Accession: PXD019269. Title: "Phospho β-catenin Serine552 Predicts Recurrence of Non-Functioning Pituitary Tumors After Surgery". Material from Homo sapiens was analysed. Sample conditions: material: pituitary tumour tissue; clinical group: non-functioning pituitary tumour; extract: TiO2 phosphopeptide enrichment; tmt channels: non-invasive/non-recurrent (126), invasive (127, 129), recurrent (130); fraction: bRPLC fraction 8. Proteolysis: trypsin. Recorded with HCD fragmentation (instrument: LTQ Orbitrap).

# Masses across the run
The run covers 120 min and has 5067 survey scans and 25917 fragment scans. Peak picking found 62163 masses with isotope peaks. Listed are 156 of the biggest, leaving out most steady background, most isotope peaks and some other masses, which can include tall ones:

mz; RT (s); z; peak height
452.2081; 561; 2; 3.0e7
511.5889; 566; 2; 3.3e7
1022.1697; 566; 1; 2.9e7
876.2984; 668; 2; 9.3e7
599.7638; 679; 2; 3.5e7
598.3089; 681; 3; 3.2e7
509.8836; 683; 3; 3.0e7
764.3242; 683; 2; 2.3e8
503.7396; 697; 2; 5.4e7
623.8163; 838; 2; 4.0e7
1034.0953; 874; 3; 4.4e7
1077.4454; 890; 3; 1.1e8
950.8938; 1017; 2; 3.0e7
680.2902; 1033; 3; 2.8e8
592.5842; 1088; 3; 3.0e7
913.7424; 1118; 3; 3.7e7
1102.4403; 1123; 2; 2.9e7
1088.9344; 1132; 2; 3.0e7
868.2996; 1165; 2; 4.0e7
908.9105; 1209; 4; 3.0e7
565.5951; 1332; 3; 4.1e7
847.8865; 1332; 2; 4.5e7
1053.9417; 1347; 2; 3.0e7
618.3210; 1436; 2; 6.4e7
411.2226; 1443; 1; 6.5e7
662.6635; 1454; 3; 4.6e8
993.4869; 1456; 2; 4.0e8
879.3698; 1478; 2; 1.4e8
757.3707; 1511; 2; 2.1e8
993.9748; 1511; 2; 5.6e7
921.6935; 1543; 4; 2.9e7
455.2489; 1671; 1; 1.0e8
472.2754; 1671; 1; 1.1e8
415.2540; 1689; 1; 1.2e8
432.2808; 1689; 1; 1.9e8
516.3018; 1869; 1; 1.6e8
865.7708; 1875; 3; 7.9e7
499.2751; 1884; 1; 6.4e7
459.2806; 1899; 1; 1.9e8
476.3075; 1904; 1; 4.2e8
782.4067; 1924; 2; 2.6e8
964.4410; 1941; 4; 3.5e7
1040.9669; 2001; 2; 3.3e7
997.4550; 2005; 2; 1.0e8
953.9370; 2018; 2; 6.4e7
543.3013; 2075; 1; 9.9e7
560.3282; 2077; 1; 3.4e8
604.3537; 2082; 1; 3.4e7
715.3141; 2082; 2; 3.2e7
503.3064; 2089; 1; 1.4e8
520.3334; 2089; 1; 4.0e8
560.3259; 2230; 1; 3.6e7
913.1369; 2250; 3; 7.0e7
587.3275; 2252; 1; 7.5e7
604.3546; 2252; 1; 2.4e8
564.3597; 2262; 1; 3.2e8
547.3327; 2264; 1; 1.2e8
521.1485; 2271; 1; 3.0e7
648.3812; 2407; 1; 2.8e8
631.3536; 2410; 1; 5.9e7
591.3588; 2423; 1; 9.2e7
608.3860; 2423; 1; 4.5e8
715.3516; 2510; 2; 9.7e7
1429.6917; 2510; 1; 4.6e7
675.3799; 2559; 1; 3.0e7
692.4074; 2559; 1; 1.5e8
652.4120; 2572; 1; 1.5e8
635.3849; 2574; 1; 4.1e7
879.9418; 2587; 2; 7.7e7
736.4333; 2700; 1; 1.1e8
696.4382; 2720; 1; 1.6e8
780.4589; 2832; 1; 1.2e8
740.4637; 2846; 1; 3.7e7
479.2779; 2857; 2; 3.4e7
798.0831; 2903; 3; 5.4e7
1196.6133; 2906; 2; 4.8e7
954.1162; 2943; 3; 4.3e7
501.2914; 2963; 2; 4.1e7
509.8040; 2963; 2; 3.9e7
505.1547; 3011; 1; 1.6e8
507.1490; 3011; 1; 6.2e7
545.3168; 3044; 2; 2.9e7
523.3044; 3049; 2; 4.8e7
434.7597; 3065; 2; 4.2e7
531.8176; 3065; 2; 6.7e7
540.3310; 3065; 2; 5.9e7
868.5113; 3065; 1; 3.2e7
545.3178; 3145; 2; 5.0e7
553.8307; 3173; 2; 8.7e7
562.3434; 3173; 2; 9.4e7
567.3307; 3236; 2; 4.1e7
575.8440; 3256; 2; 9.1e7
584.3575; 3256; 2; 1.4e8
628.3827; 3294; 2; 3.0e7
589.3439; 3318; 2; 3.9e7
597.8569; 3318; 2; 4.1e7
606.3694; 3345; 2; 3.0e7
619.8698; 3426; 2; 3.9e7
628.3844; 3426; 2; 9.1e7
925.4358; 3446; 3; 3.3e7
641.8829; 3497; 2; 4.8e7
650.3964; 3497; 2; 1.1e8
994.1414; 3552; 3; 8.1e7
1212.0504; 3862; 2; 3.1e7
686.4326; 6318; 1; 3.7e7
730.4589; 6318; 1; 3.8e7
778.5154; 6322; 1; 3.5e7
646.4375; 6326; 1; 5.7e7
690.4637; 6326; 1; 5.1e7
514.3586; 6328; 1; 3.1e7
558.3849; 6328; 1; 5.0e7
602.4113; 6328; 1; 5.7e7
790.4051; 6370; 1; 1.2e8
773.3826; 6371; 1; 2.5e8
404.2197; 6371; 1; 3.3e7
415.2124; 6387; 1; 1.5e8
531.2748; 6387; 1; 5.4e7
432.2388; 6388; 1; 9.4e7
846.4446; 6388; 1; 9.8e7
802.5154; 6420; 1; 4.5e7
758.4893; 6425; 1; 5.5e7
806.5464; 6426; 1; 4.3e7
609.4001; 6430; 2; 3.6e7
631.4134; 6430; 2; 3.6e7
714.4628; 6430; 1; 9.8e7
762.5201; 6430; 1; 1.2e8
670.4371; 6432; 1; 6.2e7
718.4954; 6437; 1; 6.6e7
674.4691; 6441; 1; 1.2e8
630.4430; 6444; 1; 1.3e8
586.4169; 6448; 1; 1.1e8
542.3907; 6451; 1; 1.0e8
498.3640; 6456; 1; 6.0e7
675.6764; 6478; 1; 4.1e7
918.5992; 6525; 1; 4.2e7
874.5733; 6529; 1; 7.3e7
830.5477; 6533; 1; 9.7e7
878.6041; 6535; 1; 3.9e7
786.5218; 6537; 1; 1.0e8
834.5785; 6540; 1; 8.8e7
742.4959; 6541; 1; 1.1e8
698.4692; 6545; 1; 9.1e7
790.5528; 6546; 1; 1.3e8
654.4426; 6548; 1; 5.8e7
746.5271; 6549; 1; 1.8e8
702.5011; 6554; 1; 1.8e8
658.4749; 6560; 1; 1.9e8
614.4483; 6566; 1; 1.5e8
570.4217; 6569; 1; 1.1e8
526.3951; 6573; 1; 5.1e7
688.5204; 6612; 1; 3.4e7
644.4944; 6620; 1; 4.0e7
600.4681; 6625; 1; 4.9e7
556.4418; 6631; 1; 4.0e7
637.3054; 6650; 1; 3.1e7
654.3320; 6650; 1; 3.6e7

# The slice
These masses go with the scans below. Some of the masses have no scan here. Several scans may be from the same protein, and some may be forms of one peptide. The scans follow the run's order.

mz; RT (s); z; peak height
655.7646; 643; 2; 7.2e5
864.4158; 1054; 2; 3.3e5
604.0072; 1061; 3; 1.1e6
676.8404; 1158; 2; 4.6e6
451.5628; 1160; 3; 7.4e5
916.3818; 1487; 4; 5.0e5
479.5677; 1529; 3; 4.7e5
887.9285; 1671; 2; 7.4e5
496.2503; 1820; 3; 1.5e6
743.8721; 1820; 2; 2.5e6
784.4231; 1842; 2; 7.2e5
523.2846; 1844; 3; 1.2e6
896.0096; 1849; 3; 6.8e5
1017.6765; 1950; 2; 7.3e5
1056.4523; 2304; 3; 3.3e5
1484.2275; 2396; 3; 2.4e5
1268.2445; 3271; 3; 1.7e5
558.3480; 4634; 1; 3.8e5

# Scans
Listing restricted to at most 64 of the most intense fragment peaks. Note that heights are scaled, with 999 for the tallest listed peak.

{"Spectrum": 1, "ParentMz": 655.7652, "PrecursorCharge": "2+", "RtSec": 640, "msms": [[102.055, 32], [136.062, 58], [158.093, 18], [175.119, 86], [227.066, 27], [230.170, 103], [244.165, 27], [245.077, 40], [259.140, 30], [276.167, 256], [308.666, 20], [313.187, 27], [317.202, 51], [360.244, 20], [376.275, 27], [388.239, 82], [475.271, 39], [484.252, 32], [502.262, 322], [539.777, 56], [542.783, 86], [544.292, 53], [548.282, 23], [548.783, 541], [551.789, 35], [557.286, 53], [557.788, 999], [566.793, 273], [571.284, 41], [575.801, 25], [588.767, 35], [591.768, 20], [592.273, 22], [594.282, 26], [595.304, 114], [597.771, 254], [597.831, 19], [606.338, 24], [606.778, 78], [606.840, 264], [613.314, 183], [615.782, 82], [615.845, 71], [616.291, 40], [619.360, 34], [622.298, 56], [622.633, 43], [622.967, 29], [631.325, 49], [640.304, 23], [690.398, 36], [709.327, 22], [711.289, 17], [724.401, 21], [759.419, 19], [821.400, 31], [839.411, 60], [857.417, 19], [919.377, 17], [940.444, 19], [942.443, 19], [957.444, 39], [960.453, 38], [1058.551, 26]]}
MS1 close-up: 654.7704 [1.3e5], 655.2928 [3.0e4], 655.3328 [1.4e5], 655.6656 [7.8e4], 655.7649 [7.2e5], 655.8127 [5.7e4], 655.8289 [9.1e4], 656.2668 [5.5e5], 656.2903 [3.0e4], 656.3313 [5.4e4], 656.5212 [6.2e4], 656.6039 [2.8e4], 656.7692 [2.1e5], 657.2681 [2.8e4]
Annotation:
175.119,y1
276.167,y2
502.262,y4
317.202,b1
388.239,b2
475.271,b3
158.093,y1-NH3
259.140,y2-NH3
484.252,y4-H2O
571.284,y5-H3PO4
544.292,b4-H3PO4
711.289,b5-H3PO4
360.244,a2
606.778,p-H3PO4++
102.055,immonium E
230.170,tag ion
Potential peptides:
1. (tmt)-SASS(ph)S(ph)PETR (near certain, 98%)
From: Serine/arginine repetitive matrix protein 2 (SRRM2, Q9UQ35)

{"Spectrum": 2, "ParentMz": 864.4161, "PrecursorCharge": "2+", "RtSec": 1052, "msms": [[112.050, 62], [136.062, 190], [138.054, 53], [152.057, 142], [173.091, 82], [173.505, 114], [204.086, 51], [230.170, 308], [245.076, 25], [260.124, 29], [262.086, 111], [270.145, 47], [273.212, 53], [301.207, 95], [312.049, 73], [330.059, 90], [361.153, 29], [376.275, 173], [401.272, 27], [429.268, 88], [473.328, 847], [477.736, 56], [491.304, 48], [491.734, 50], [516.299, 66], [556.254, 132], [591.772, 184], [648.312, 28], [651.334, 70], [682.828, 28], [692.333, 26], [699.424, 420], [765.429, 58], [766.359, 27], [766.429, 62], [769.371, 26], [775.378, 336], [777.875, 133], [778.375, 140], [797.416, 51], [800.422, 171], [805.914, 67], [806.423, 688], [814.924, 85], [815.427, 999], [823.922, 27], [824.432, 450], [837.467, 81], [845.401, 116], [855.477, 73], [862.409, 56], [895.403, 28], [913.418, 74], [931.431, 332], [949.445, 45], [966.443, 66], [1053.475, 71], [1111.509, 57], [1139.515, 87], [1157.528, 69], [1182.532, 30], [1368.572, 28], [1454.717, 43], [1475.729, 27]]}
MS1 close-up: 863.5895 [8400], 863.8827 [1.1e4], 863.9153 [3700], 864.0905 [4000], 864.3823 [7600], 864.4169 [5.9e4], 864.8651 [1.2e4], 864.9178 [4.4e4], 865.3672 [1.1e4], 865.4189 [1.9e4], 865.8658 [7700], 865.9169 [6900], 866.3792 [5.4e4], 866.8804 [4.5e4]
Annotation:
376.275,y1
473.328,y2
699.424,y4
301.207,b1
429.268,b2
516.299,b3
775.378,b6
862.409,b7
855.477,y6-H3PO4
931.431,b8-H3PO4
1157.528,b10-H3PO4
273.212,a1
401.272,a2
815.427,p-H3PO4++
230.170,tag ion
Potential peptides:
1. (tmt)-AQSGSDSS(ph)PEPK(tmt) (near certain, 98%)
From: Serine/arginine repetitive matrix protein 2 (SRRM2, Q9UQ35)

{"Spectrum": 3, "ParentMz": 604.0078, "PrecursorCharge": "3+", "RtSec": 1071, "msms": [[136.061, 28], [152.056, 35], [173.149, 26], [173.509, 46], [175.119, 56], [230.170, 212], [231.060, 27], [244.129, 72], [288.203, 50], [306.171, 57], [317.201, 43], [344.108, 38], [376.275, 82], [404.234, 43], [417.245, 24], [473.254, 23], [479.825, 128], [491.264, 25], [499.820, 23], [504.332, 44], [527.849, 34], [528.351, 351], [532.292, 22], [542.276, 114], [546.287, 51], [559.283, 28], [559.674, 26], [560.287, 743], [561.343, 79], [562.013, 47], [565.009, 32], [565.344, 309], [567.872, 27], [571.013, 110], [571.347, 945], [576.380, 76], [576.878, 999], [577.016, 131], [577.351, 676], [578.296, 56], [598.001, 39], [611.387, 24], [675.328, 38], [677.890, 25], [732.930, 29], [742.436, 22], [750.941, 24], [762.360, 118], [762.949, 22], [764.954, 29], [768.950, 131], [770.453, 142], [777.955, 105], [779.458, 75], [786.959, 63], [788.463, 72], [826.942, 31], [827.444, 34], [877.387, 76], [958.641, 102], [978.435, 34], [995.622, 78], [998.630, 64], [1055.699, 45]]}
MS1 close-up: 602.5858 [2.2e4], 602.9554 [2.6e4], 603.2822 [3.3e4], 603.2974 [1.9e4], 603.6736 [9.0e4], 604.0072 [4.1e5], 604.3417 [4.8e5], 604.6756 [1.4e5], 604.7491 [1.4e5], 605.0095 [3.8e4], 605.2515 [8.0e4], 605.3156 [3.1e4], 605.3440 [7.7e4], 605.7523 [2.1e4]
Annotation:
376.275,y1
504.332,y2
958.641,y4
479.825,y4++
1055.699,y5
528.351,y5++
576.878,y6++
317.201,b1
404.234,b2
491.264,b3
611.387,y7-H3PO4++
473.254,b3-H2O
560.287,b4-H3PO4
571.347,p-H3PO4+++
598.001,p-H2O+++
230.170,tag ion
Potential peptides:
1. (tmt)-SSSS(ph)PPPK(tmt)QK(tmt) (near certain, 99%)
From: Serine/arginine repetitive matrix protein 2 (SRRM2, Q9UQ35)

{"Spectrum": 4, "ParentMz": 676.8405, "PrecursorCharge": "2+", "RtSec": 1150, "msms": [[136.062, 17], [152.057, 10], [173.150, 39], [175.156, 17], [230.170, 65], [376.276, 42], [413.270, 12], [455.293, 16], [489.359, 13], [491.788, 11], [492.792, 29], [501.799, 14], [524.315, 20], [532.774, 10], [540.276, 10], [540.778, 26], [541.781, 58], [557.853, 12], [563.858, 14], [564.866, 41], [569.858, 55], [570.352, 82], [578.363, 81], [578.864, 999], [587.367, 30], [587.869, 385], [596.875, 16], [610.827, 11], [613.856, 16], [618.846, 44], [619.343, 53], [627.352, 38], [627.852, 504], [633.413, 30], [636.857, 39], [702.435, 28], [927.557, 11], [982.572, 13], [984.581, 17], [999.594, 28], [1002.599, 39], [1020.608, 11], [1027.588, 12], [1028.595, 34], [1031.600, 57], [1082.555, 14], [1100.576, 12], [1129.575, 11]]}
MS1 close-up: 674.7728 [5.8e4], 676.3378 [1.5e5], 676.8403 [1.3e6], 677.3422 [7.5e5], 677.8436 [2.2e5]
Annotation:
376.276,y1
489.359,y2
633.413,y4
702.435,y5-H3PO4
455.293,b2-H3PO4
627.852,p-H3PO4++
230.170,tag ion
Potential peptides:
1. (tmt)-S(ph)RS(ph)GSIK(tmt) (very likely, 95%)
2. (tmt)-S(ph)RSGS(ph)IK(tmt) (long shot, 5%)
Too few site-determining ions to place the modification firmly.
From: Serine/arginine-rich splicing factor 7 (SRSF7, Q16629)

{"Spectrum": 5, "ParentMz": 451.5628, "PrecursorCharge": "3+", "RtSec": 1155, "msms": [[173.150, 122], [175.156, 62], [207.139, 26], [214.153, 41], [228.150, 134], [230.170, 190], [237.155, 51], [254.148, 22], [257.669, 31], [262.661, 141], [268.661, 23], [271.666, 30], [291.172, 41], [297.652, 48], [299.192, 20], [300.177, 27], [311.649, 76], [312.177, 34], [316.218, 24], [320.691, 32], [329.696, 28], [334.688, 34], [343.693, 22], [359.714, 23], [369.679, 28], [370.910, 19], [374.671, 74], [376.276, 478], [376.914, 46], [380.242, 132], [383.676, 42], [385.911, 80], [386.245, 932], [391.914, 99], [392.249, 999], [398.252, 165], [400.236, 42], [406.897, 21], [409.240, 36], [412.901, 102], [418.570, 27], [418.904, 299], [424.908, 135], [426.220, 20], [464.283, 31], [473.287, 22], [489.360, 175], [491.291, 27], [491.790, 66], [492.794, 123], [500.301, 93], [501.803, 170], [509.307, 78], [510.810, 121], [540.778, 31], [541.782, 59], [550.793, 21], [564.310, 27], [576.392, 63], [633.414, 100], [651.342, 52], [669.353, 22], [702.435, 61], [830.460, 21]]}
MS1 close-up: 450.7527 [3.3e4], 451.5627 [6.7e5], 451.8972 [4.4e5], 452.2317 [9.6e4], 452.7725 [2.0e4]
Same neutral mass as scan 4, in a different charge state and at about the same time. Recurring here: scan 4's y1, y2 and y4.
Annotation:
376.276,y1
489.360,y2
576.392,y3
633.414,y4
702.435,y5-H3PO4
228.150,b2-H3PO4++
311.649,b3-H3PO4++
383.676,b5-H3PO4++
418.904,p-H3PO4+++
230.170,tag ion
Potential peptides:
1. (tmt)-S(ph)RS(ph)GSIK(tmt) (near certain, 98%)
From: Serine/arginine-rich splicing factor 7 (SRSF7, Q16629)

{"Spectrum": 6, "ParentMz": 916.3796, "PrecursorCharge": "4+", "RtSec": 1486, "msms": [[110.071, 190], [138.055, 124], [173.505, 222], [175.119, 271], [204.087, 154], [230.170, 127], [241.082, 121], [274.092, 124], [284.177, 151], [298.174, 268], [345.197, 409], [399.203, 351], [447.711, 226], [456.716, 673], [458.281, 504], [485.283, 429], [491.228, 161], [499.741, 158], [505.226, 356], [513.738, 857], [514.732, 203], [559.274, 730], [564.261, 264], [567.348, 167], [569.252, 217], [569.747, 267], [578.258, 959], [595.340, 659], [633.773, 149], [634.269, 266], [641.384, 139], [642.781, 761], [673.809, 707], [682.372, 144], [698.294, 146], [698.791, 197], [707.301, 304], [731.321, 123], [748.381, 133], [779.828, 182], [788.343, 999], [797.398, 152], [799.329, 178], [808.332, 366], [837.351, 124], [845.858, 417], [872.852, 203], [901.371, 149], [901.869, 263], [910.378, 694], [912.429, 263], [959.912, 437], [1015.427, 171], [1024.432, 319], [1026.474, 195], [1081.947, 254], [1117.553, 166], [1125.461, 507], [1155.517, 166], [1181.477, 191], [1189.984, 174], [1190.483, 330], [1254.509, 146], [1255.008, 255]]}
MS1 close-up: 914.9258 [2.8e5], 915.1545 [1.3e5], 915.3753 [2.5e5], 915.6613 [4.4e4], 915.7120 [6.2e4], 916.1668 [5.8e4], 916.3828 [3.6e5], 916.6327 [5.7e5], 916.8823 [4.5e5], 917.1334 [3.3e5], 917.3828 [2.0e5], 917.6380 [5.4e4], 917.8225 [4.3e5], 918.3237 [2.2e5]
Annotation:
175.119,y1
485.283,y4
641.384,y5
559.274,y9++
673.809,y11++
731.321,y12++
788.343,y13++
845.858,y14++
910.378,y15++
959.912,y16++
1024.432,y17++
1081.947,y18++
1125.461,y19++
1189.984,y20++
1254.509,y21++
345.197,b1
458.281,b2
595.340,b3
298.174,b3++
682.372,b4
797.398,b5
399.203,b5++
912.429,b6
456.716,b6++
1026.474,b7
513.738,b7++
1155.517,b8
578.258,b8++
642.781,b9++
707.301,b10++
808.332,b12++
872.852,b13++
779.828,y13-NH3++
837.351,y14-NH3++
901.371,y15-H2O++
901.869,y15-NH3++
1015.427,y17-H2O++
1181.477,y20-NH3++
447.711,b6-H2O++
505.226,b7-NH3++
569.252,b8-H2O++
569.747,b8-NH3++
633.773,b9-H2O++
634.269,b9-NH3++
698.294,b10-H2O++
698.791,b10-NH3++
799.329,b12-H2O++
567.348,a3
110.071,immonium H
230.170,tag ion
1190.483,y20++ isotope
1255.008,y21++ isotope
Potential peptides:
1. (tmt)-DLHSDDNEEESDEVEDNDNDSEMERPVNR (near certain, 99%)
From: Protein AF-9 (MLLT3, P42568)

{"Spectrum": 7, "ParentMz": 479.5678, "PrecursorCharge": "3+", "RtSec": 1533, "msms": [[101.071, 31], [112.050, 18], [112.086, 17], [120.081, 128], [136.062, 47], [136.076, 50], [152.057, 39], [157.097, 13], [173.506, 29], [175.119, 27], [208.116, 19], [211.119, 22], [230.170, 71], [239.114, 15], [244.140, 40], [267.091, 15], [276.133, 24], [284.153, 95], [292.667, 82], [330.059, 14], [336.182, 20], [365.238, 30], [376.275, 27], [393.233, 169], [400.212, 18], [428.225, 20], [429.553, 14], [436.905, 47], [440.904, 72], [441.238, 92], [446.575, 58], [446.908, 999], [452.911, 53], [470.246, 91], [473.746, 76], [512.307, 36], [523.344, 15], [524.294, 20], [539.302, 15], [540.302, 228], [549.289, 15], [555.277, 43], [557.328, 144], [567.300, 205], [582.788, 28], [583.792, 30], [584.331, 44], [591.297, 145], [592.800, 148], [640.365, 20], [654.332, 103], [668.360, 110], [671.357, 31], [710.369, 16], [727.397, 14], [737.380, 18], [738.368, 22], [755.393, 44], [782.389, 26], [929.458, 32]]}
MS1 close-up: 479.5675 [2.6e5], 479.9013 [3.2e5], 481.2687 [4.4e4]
Annotation:
175.119,y1
393.233,b1
540.302,b2
668.360,b3
755.393,b4
244.140,y2-H3PO4
584.331,y5-H3PO4
292.667,y5-H3PO4++
671.357,y6-H3PO4
336.182,y6-H3PO4++
400.212,y7-H3PO4++
473.746,y8-H3PO4++
737.380,b4-H2O
738.368,b4-NH3
365.238,a1
512.307,a2
640.365,a3
727.397,a4
446.908,p-H3PO4+++
276.133,FQ internal
428.225,SPSR internal
101.071,immonium Q
112.086,immonium R-NH3
120.081,immonium F
136.076,immonium Y
230.170,tag ion
Potential peptides:
1. (tmt)-YFQSPSRS(ph)R (likely, 70%)
2. (tmt)-YFQSPS(ph)RSR (long shot, 30%)
Too few site-determining ions to place the modification firmly.
From: Serine/arginine-rich splicing factor 7 (SRSF7, Q16629)

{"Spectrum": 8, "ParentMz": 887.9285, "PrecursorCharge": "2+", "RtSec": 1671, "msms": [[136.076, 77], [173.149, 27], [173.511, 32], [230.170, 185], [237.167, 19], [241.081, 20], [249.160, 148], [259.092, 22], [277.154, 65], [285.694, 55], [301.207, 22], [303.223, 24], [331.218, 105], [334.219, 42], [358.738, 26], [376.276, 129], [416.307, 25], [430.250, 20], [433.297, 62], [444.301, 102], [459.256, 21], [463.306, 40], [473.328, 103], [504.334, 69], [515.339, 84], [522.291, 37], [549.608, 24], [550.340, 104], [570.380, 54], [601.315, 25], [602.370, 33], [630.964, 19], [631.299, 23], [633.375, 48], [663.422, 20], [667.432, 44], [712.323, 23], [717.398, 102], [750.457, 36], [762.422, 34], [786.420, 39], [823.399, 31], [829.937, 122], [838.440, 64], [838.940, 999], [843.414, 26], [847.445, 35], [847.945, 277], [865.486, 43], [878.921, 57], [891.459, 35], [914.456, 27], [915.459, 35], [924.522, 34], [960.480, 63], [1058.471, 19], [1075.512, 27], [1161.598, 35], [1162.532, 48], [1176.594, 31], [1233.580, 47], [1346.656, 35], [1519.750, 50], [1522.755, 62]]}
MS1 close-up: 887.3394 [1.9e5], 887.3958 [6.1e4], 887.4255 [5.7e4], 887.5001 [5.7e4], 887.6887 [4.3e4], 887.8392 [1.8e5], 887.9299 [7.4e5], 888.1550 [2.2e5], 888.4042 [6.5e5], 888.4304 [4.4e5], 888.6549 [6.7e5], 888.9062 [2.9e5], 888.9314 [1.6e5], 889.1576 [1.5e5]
Annotation:
376.276,y1
433.297,y2
504.334,y3
633.375,y4
762.422,y5
891.459,y6
331.218,b1
444.301,b2
515.339,b3
602.370,b4
717.398,b5
960.480,y7-H3PO4
1075.512,y8-H3PO4
1162.532,y9-H3PO4
1233.580,y10-H3PO4
1346.656,y11-H3PO4
786.420,b6-H3PO4
915.459,b7-H3PO4
303.223,a1
416.307,a2
838.940,p-H3PO4++
878.921,p-H2O++
241.081,EE-H2O internal
259.092,EE internal
230.170,tag ion
Potential peptides:
1. (tmt)-TIASDS(ph)EEEAGK(tmt) (near certain, 99%)
From: Protein IWS1 homolog (IWS1, Q96ST2)

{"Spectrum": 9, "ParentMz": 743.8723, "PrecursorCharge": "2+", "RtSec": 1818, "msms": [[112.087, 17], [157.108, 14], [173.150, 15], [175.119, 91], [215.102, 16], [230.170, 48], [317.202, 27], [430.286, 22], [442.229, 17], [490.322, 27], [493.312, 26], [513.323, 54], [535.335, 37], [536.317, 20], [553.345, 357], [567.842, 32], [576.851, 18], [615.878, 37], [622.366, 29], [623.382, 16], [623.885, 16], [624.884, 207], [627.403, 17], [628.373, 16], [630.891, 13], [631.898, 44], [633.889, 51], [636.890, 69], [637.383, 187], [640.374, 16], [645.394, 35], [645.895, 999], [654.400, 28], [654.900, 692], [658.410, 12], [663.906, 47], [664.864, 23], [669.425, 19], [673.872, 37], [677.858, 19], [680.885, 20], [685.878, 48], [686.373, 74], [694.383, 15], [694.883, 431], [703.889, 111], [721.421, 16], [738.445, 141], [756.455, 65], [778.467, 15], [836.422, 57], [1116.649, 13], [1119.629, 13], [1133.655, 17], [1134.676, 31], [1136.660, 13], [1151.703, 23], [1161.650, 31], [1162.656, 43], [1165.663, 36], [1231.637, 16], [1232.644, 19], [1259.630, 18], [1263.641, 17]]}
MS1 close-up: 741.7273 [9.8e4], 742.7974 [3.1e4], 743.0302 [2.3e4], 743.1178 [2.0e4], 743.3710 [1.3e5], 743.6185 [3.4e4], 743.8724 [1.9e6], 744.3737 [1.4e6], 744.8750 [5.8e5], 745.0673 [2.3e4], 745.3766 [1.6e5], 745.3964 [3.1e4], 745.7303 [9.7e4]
Annotation:
175.119,y1
553.345,y5
317.202,b1
430.286,b2
157.108,y1-H2O
536.317,y5-NH3
622.366,y6-H3PO4
778.467,y7-H3PO4
513.323,b3-H3PO4
669.425,b4-H3PO4
836.422,b5-H3PO4
694.883,p-H3PO4++
112.087,immonium R-NH3
230.170,tag ion
Potential peptides:
1. (tmt)-SLT(ph)RS(ph)PPAIR (near certain, 98%)
From: Serine/arginine repetitive matrix protein 2 (SRRM2, Q9UQ35)

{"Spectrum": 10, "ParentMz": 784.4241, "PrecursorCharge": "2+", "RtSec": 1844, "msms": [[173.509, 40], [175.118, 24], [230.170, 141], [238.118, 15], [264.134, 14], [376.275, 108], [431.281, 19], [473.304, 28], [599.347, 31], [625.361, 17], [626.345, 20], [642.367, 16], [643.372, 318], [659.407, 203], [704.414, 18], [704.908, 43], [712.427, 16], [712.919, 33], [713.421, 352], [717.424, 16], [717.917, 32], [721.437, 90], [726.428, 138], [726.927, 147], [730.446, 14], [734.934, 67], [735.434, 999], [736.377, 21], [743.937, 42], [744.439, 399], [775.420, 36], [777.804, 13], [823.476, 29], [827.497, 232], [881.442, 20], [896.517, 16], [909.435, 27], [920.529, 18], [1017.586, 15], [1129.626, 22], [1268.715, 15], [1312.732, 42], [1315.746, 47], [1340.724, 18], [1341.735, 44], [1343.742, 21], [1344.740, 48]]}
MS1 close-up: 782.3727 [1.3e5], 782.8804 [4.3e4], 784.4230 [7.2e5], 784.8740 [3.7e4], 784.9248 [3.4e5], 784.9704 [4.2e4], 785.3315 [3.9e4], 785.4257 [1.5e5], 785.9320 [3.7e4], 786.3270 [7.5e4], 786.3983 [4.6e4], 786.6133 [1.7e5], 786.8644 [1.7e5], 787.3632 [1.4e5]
Annotation:
376.275,y1
659.407,y3
730.446,y4
827.497,y5
473.304,b2
909.435,b6
713.421,y4-NH3
896.517,y6-H3PO4
643.372,b4-H3PO4
881.442,a6
735.434,p-H3PO4++
775.420,p-H2O++
230.170,tag ion
Potential peptides:
1. (tmt)-SRTS(ph)PAPWK(tmt) (very likely, 95%)
From: Serine/arginine repetitive matrix protein 2 (SRRM2, Q9UQ35)

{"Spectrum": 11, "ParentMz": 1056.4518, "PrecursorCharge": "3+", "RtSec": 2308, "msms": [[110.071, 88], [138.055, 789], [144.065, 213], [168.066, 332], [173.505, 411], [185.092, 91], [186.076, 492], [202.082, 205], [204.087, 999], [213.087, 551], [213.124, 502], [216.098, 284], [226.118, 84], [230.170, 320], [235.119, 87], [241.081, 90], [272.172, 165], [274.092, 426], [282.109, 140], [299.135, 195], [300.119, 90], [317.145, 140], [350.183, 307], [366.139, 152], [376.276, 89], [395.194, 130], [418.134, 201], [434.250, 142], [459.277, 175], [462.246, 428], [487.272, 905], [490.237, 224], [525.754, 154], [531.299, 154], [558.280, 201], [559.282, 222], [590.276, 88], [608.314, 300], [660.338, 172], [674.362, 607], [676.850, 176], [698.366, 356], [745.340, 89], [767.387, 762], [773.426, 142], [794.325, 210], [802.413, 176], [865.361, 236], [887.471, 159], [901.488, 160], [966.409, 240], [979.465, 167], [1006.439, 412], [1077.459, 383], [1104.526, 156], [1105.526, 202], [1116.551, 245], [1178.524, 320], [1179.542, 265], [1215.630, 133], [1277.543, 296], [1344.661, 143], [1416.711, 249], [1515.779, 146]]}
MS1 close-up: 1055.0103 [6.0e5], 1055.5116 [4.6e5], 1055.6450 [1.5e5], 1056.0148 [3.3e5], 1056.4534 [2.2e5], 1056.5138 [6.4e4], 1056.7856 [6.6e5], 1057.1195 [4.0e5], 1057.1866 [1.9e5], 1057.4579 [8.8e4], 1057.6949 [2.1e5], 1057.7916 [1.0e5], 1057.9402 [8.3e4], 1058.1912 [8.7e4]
Annotation:
213.124,y2
350.183,y3
674.362,y7
395.194,y8++
1006.439,y10
1178.524,y12
745.340,y15++
487.272,b3
698.366,b5
865.361,b6
767.387,b6-H3PO4
979.465,b8-H3PO4
1179.542,b10-H3PO4
459.277,a3
226.118,PAG internal
282.109,SPD-H2O internal
299.135,NSP internal
300.119,SPD internal
462.246,PAGVH internal
110.071,immonium H
230.170,tag ion
Potential peptides:
1. (tmt)-AGEPNS(ph)PDAEEANSPDVTAGC(cam)DPAGVHPP (very likely, 90%)
From: RNA cytosine C(5)-methyltransferase NSUN2 (NSUN2, Q08J23)

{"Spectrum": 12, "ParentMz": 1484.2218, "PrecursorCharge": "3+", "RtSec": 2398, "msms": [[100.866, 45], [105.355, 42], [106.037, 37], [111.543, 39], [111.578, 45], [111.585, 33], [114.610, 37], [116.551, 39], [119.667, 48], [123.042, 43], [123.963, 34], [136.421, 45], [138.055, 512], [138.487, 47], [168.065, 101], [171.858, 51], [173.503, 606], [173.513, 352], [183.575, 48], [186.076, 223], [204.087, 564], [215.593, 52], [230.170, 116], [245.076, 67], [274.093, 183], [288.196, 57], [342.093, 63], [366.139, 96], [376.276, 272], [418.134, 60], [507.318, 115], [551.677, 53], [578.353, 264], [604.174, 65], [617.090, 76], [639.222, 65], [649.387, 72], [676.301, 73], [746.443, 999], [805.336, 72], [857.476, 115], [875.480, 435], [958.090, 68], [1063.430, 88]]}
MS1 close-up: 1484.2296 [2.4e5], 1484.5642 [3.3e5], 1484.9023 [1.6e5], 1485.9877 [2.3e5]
Annotation:
376.276,y1
507.318,y2
578.353,y3
649.387,y4
746.443,y5
875.480,y6
676.301,b4
805.336,b5
1063.430,b7
857.476,y6-H2O
230.170,tag ion
Potential peptides:
1. (tmt)-EDSDEEEDDDSEEDEEDDEDEDEDEDEIEPAAMK(tmt) picked at isotope +1 (very likely, 90%)
From: Nucleolin (NCL, P19338)

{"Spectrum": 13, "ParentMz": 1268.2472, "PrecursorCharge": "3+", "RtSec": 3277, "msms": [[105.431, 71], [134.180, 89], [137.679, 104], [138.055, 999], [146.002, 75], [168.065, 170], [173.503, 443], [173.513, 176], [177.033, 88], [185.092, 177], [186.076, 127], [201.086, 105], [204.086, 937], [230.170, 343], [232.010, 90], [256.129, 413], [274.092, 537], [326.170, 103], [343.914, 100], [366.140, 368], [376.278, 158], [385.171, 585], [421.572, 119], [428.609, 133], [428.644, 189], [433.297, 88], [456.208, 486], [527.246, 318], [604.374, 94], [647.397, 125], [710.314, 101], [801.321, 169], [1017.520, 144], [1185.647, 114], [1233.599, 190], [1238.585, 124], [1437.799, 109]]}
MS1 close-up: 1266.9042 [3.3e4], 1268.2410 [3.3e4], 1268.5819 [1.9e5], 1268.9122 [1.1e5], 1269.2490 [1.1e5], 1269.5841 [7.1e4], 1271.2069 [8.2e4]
Annotation:
376.278,y1
185.092,b2
256.129,b3
385.171,b4
456.208,b5
527.246,b6
801.321,b8
647.397,y4-CH4SO
230.170,tag ion
Potential peptides:
1. (ac)-AAAEAANC(cam)IMEVSC(cam)GQAESSEK(tmt)PNAEDM(ox)TSK(tmt) (toss-up, 45%)
2. (ac)-AAAEAANC(cam)IM(ox)EVSC(cam)GQAESSEK(tmt)PNAEDMTSK(tmt) (long shot, 15%)
Too few site-determining ions to place the modification firmly.
From: Isoform 3 of Protein arginine N-methyltransferase 1 (PRMT1, Q99873-3) (or a close relative), if the peptide is right

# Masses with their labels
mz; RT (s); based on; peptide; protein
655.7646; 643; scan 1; (tmt)-SASS(ph)S(ph)PETR; SRRM2
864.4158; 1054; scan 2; (tmt)-AQSGSDSS(ph)PEPK(tmt); SRRM2
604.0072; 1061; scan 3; (tmt)-SSSS(ph)PPPK(tmt)QK(tmt); SRRM2
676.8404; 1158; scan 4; (tmt)-S(ph)RS(ph)GSIK(tmt) (site uncertain); SRSF7
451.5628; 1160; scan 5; (tmt)-S(ph)RS(ph)GSIK(tmt); SRSF7
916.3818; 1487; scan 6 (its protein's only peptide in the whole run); (tmt)-DLHSDDNEEESDEVEDNDNDSEMERPVNR; MLLT3 (rests on one peptide)
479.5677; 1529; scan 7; (tmt)-YFQSPSRS(ph)R (site uncertain); SRSF7
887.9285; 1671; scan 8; (tmt)-TIASDS(ph)EEEAGK(tmt); IWS1
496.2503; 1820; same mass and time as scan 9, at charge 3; (tmt)-SLT(ph)RS(ph)PPAIR; SRRM2
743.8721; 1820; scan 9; (tmt)-SLT(ph)RS(ph)PPAIR; SRRM2
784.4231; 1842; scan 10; (tmt)-SRTS(ph)PAPWK(tmt); SRRM2
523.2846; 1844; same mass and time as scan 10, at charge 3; (tmt)-SRTS(ph)PAPWK(tmt); SRRM2
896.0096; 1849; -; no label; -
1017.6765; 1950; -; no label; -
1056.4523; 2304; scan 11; (tmt)-AGEPNS(ph)PDAEEANSPDVTAGC(cam)DPAGVHPP; NSUN2
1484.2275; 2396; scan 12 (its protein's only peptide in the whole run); (tmt)-EDSDEEEDDDSEEDEEDDEDEDEDEDEIEPAAMK(tmt) picked at isotope +1; NCL (rests on one peptide)
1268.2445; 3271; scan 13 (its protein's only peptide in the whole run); (ac)-AAAEAANC(cam)IMEVSC(cam)GQAESSEK(tmt)PNAEDM(ox)TSK(tmt) (only a guess); PRMT1 (or a close relative), if the peptide is right (rests on one peptide)
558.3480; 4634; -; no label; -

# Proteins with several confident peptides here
- Scans 1, 2, 3, 9 and 10: 5 peptides of Serine/arginine repetitive matrix protein 2 (SRRM2, Q9UQ35). These scans cover residues 817-826, 1614-1625, 1709-1717, 1854-1862 and 2067-2076 of its 2752 residues.
- Scans 4, 5 and 7: 2 peptides of Serine/arginine-rich splicing factor 7 (SRSF7, Q16629). These scans cover residues 179-185 and 189-197 of its 238 residues.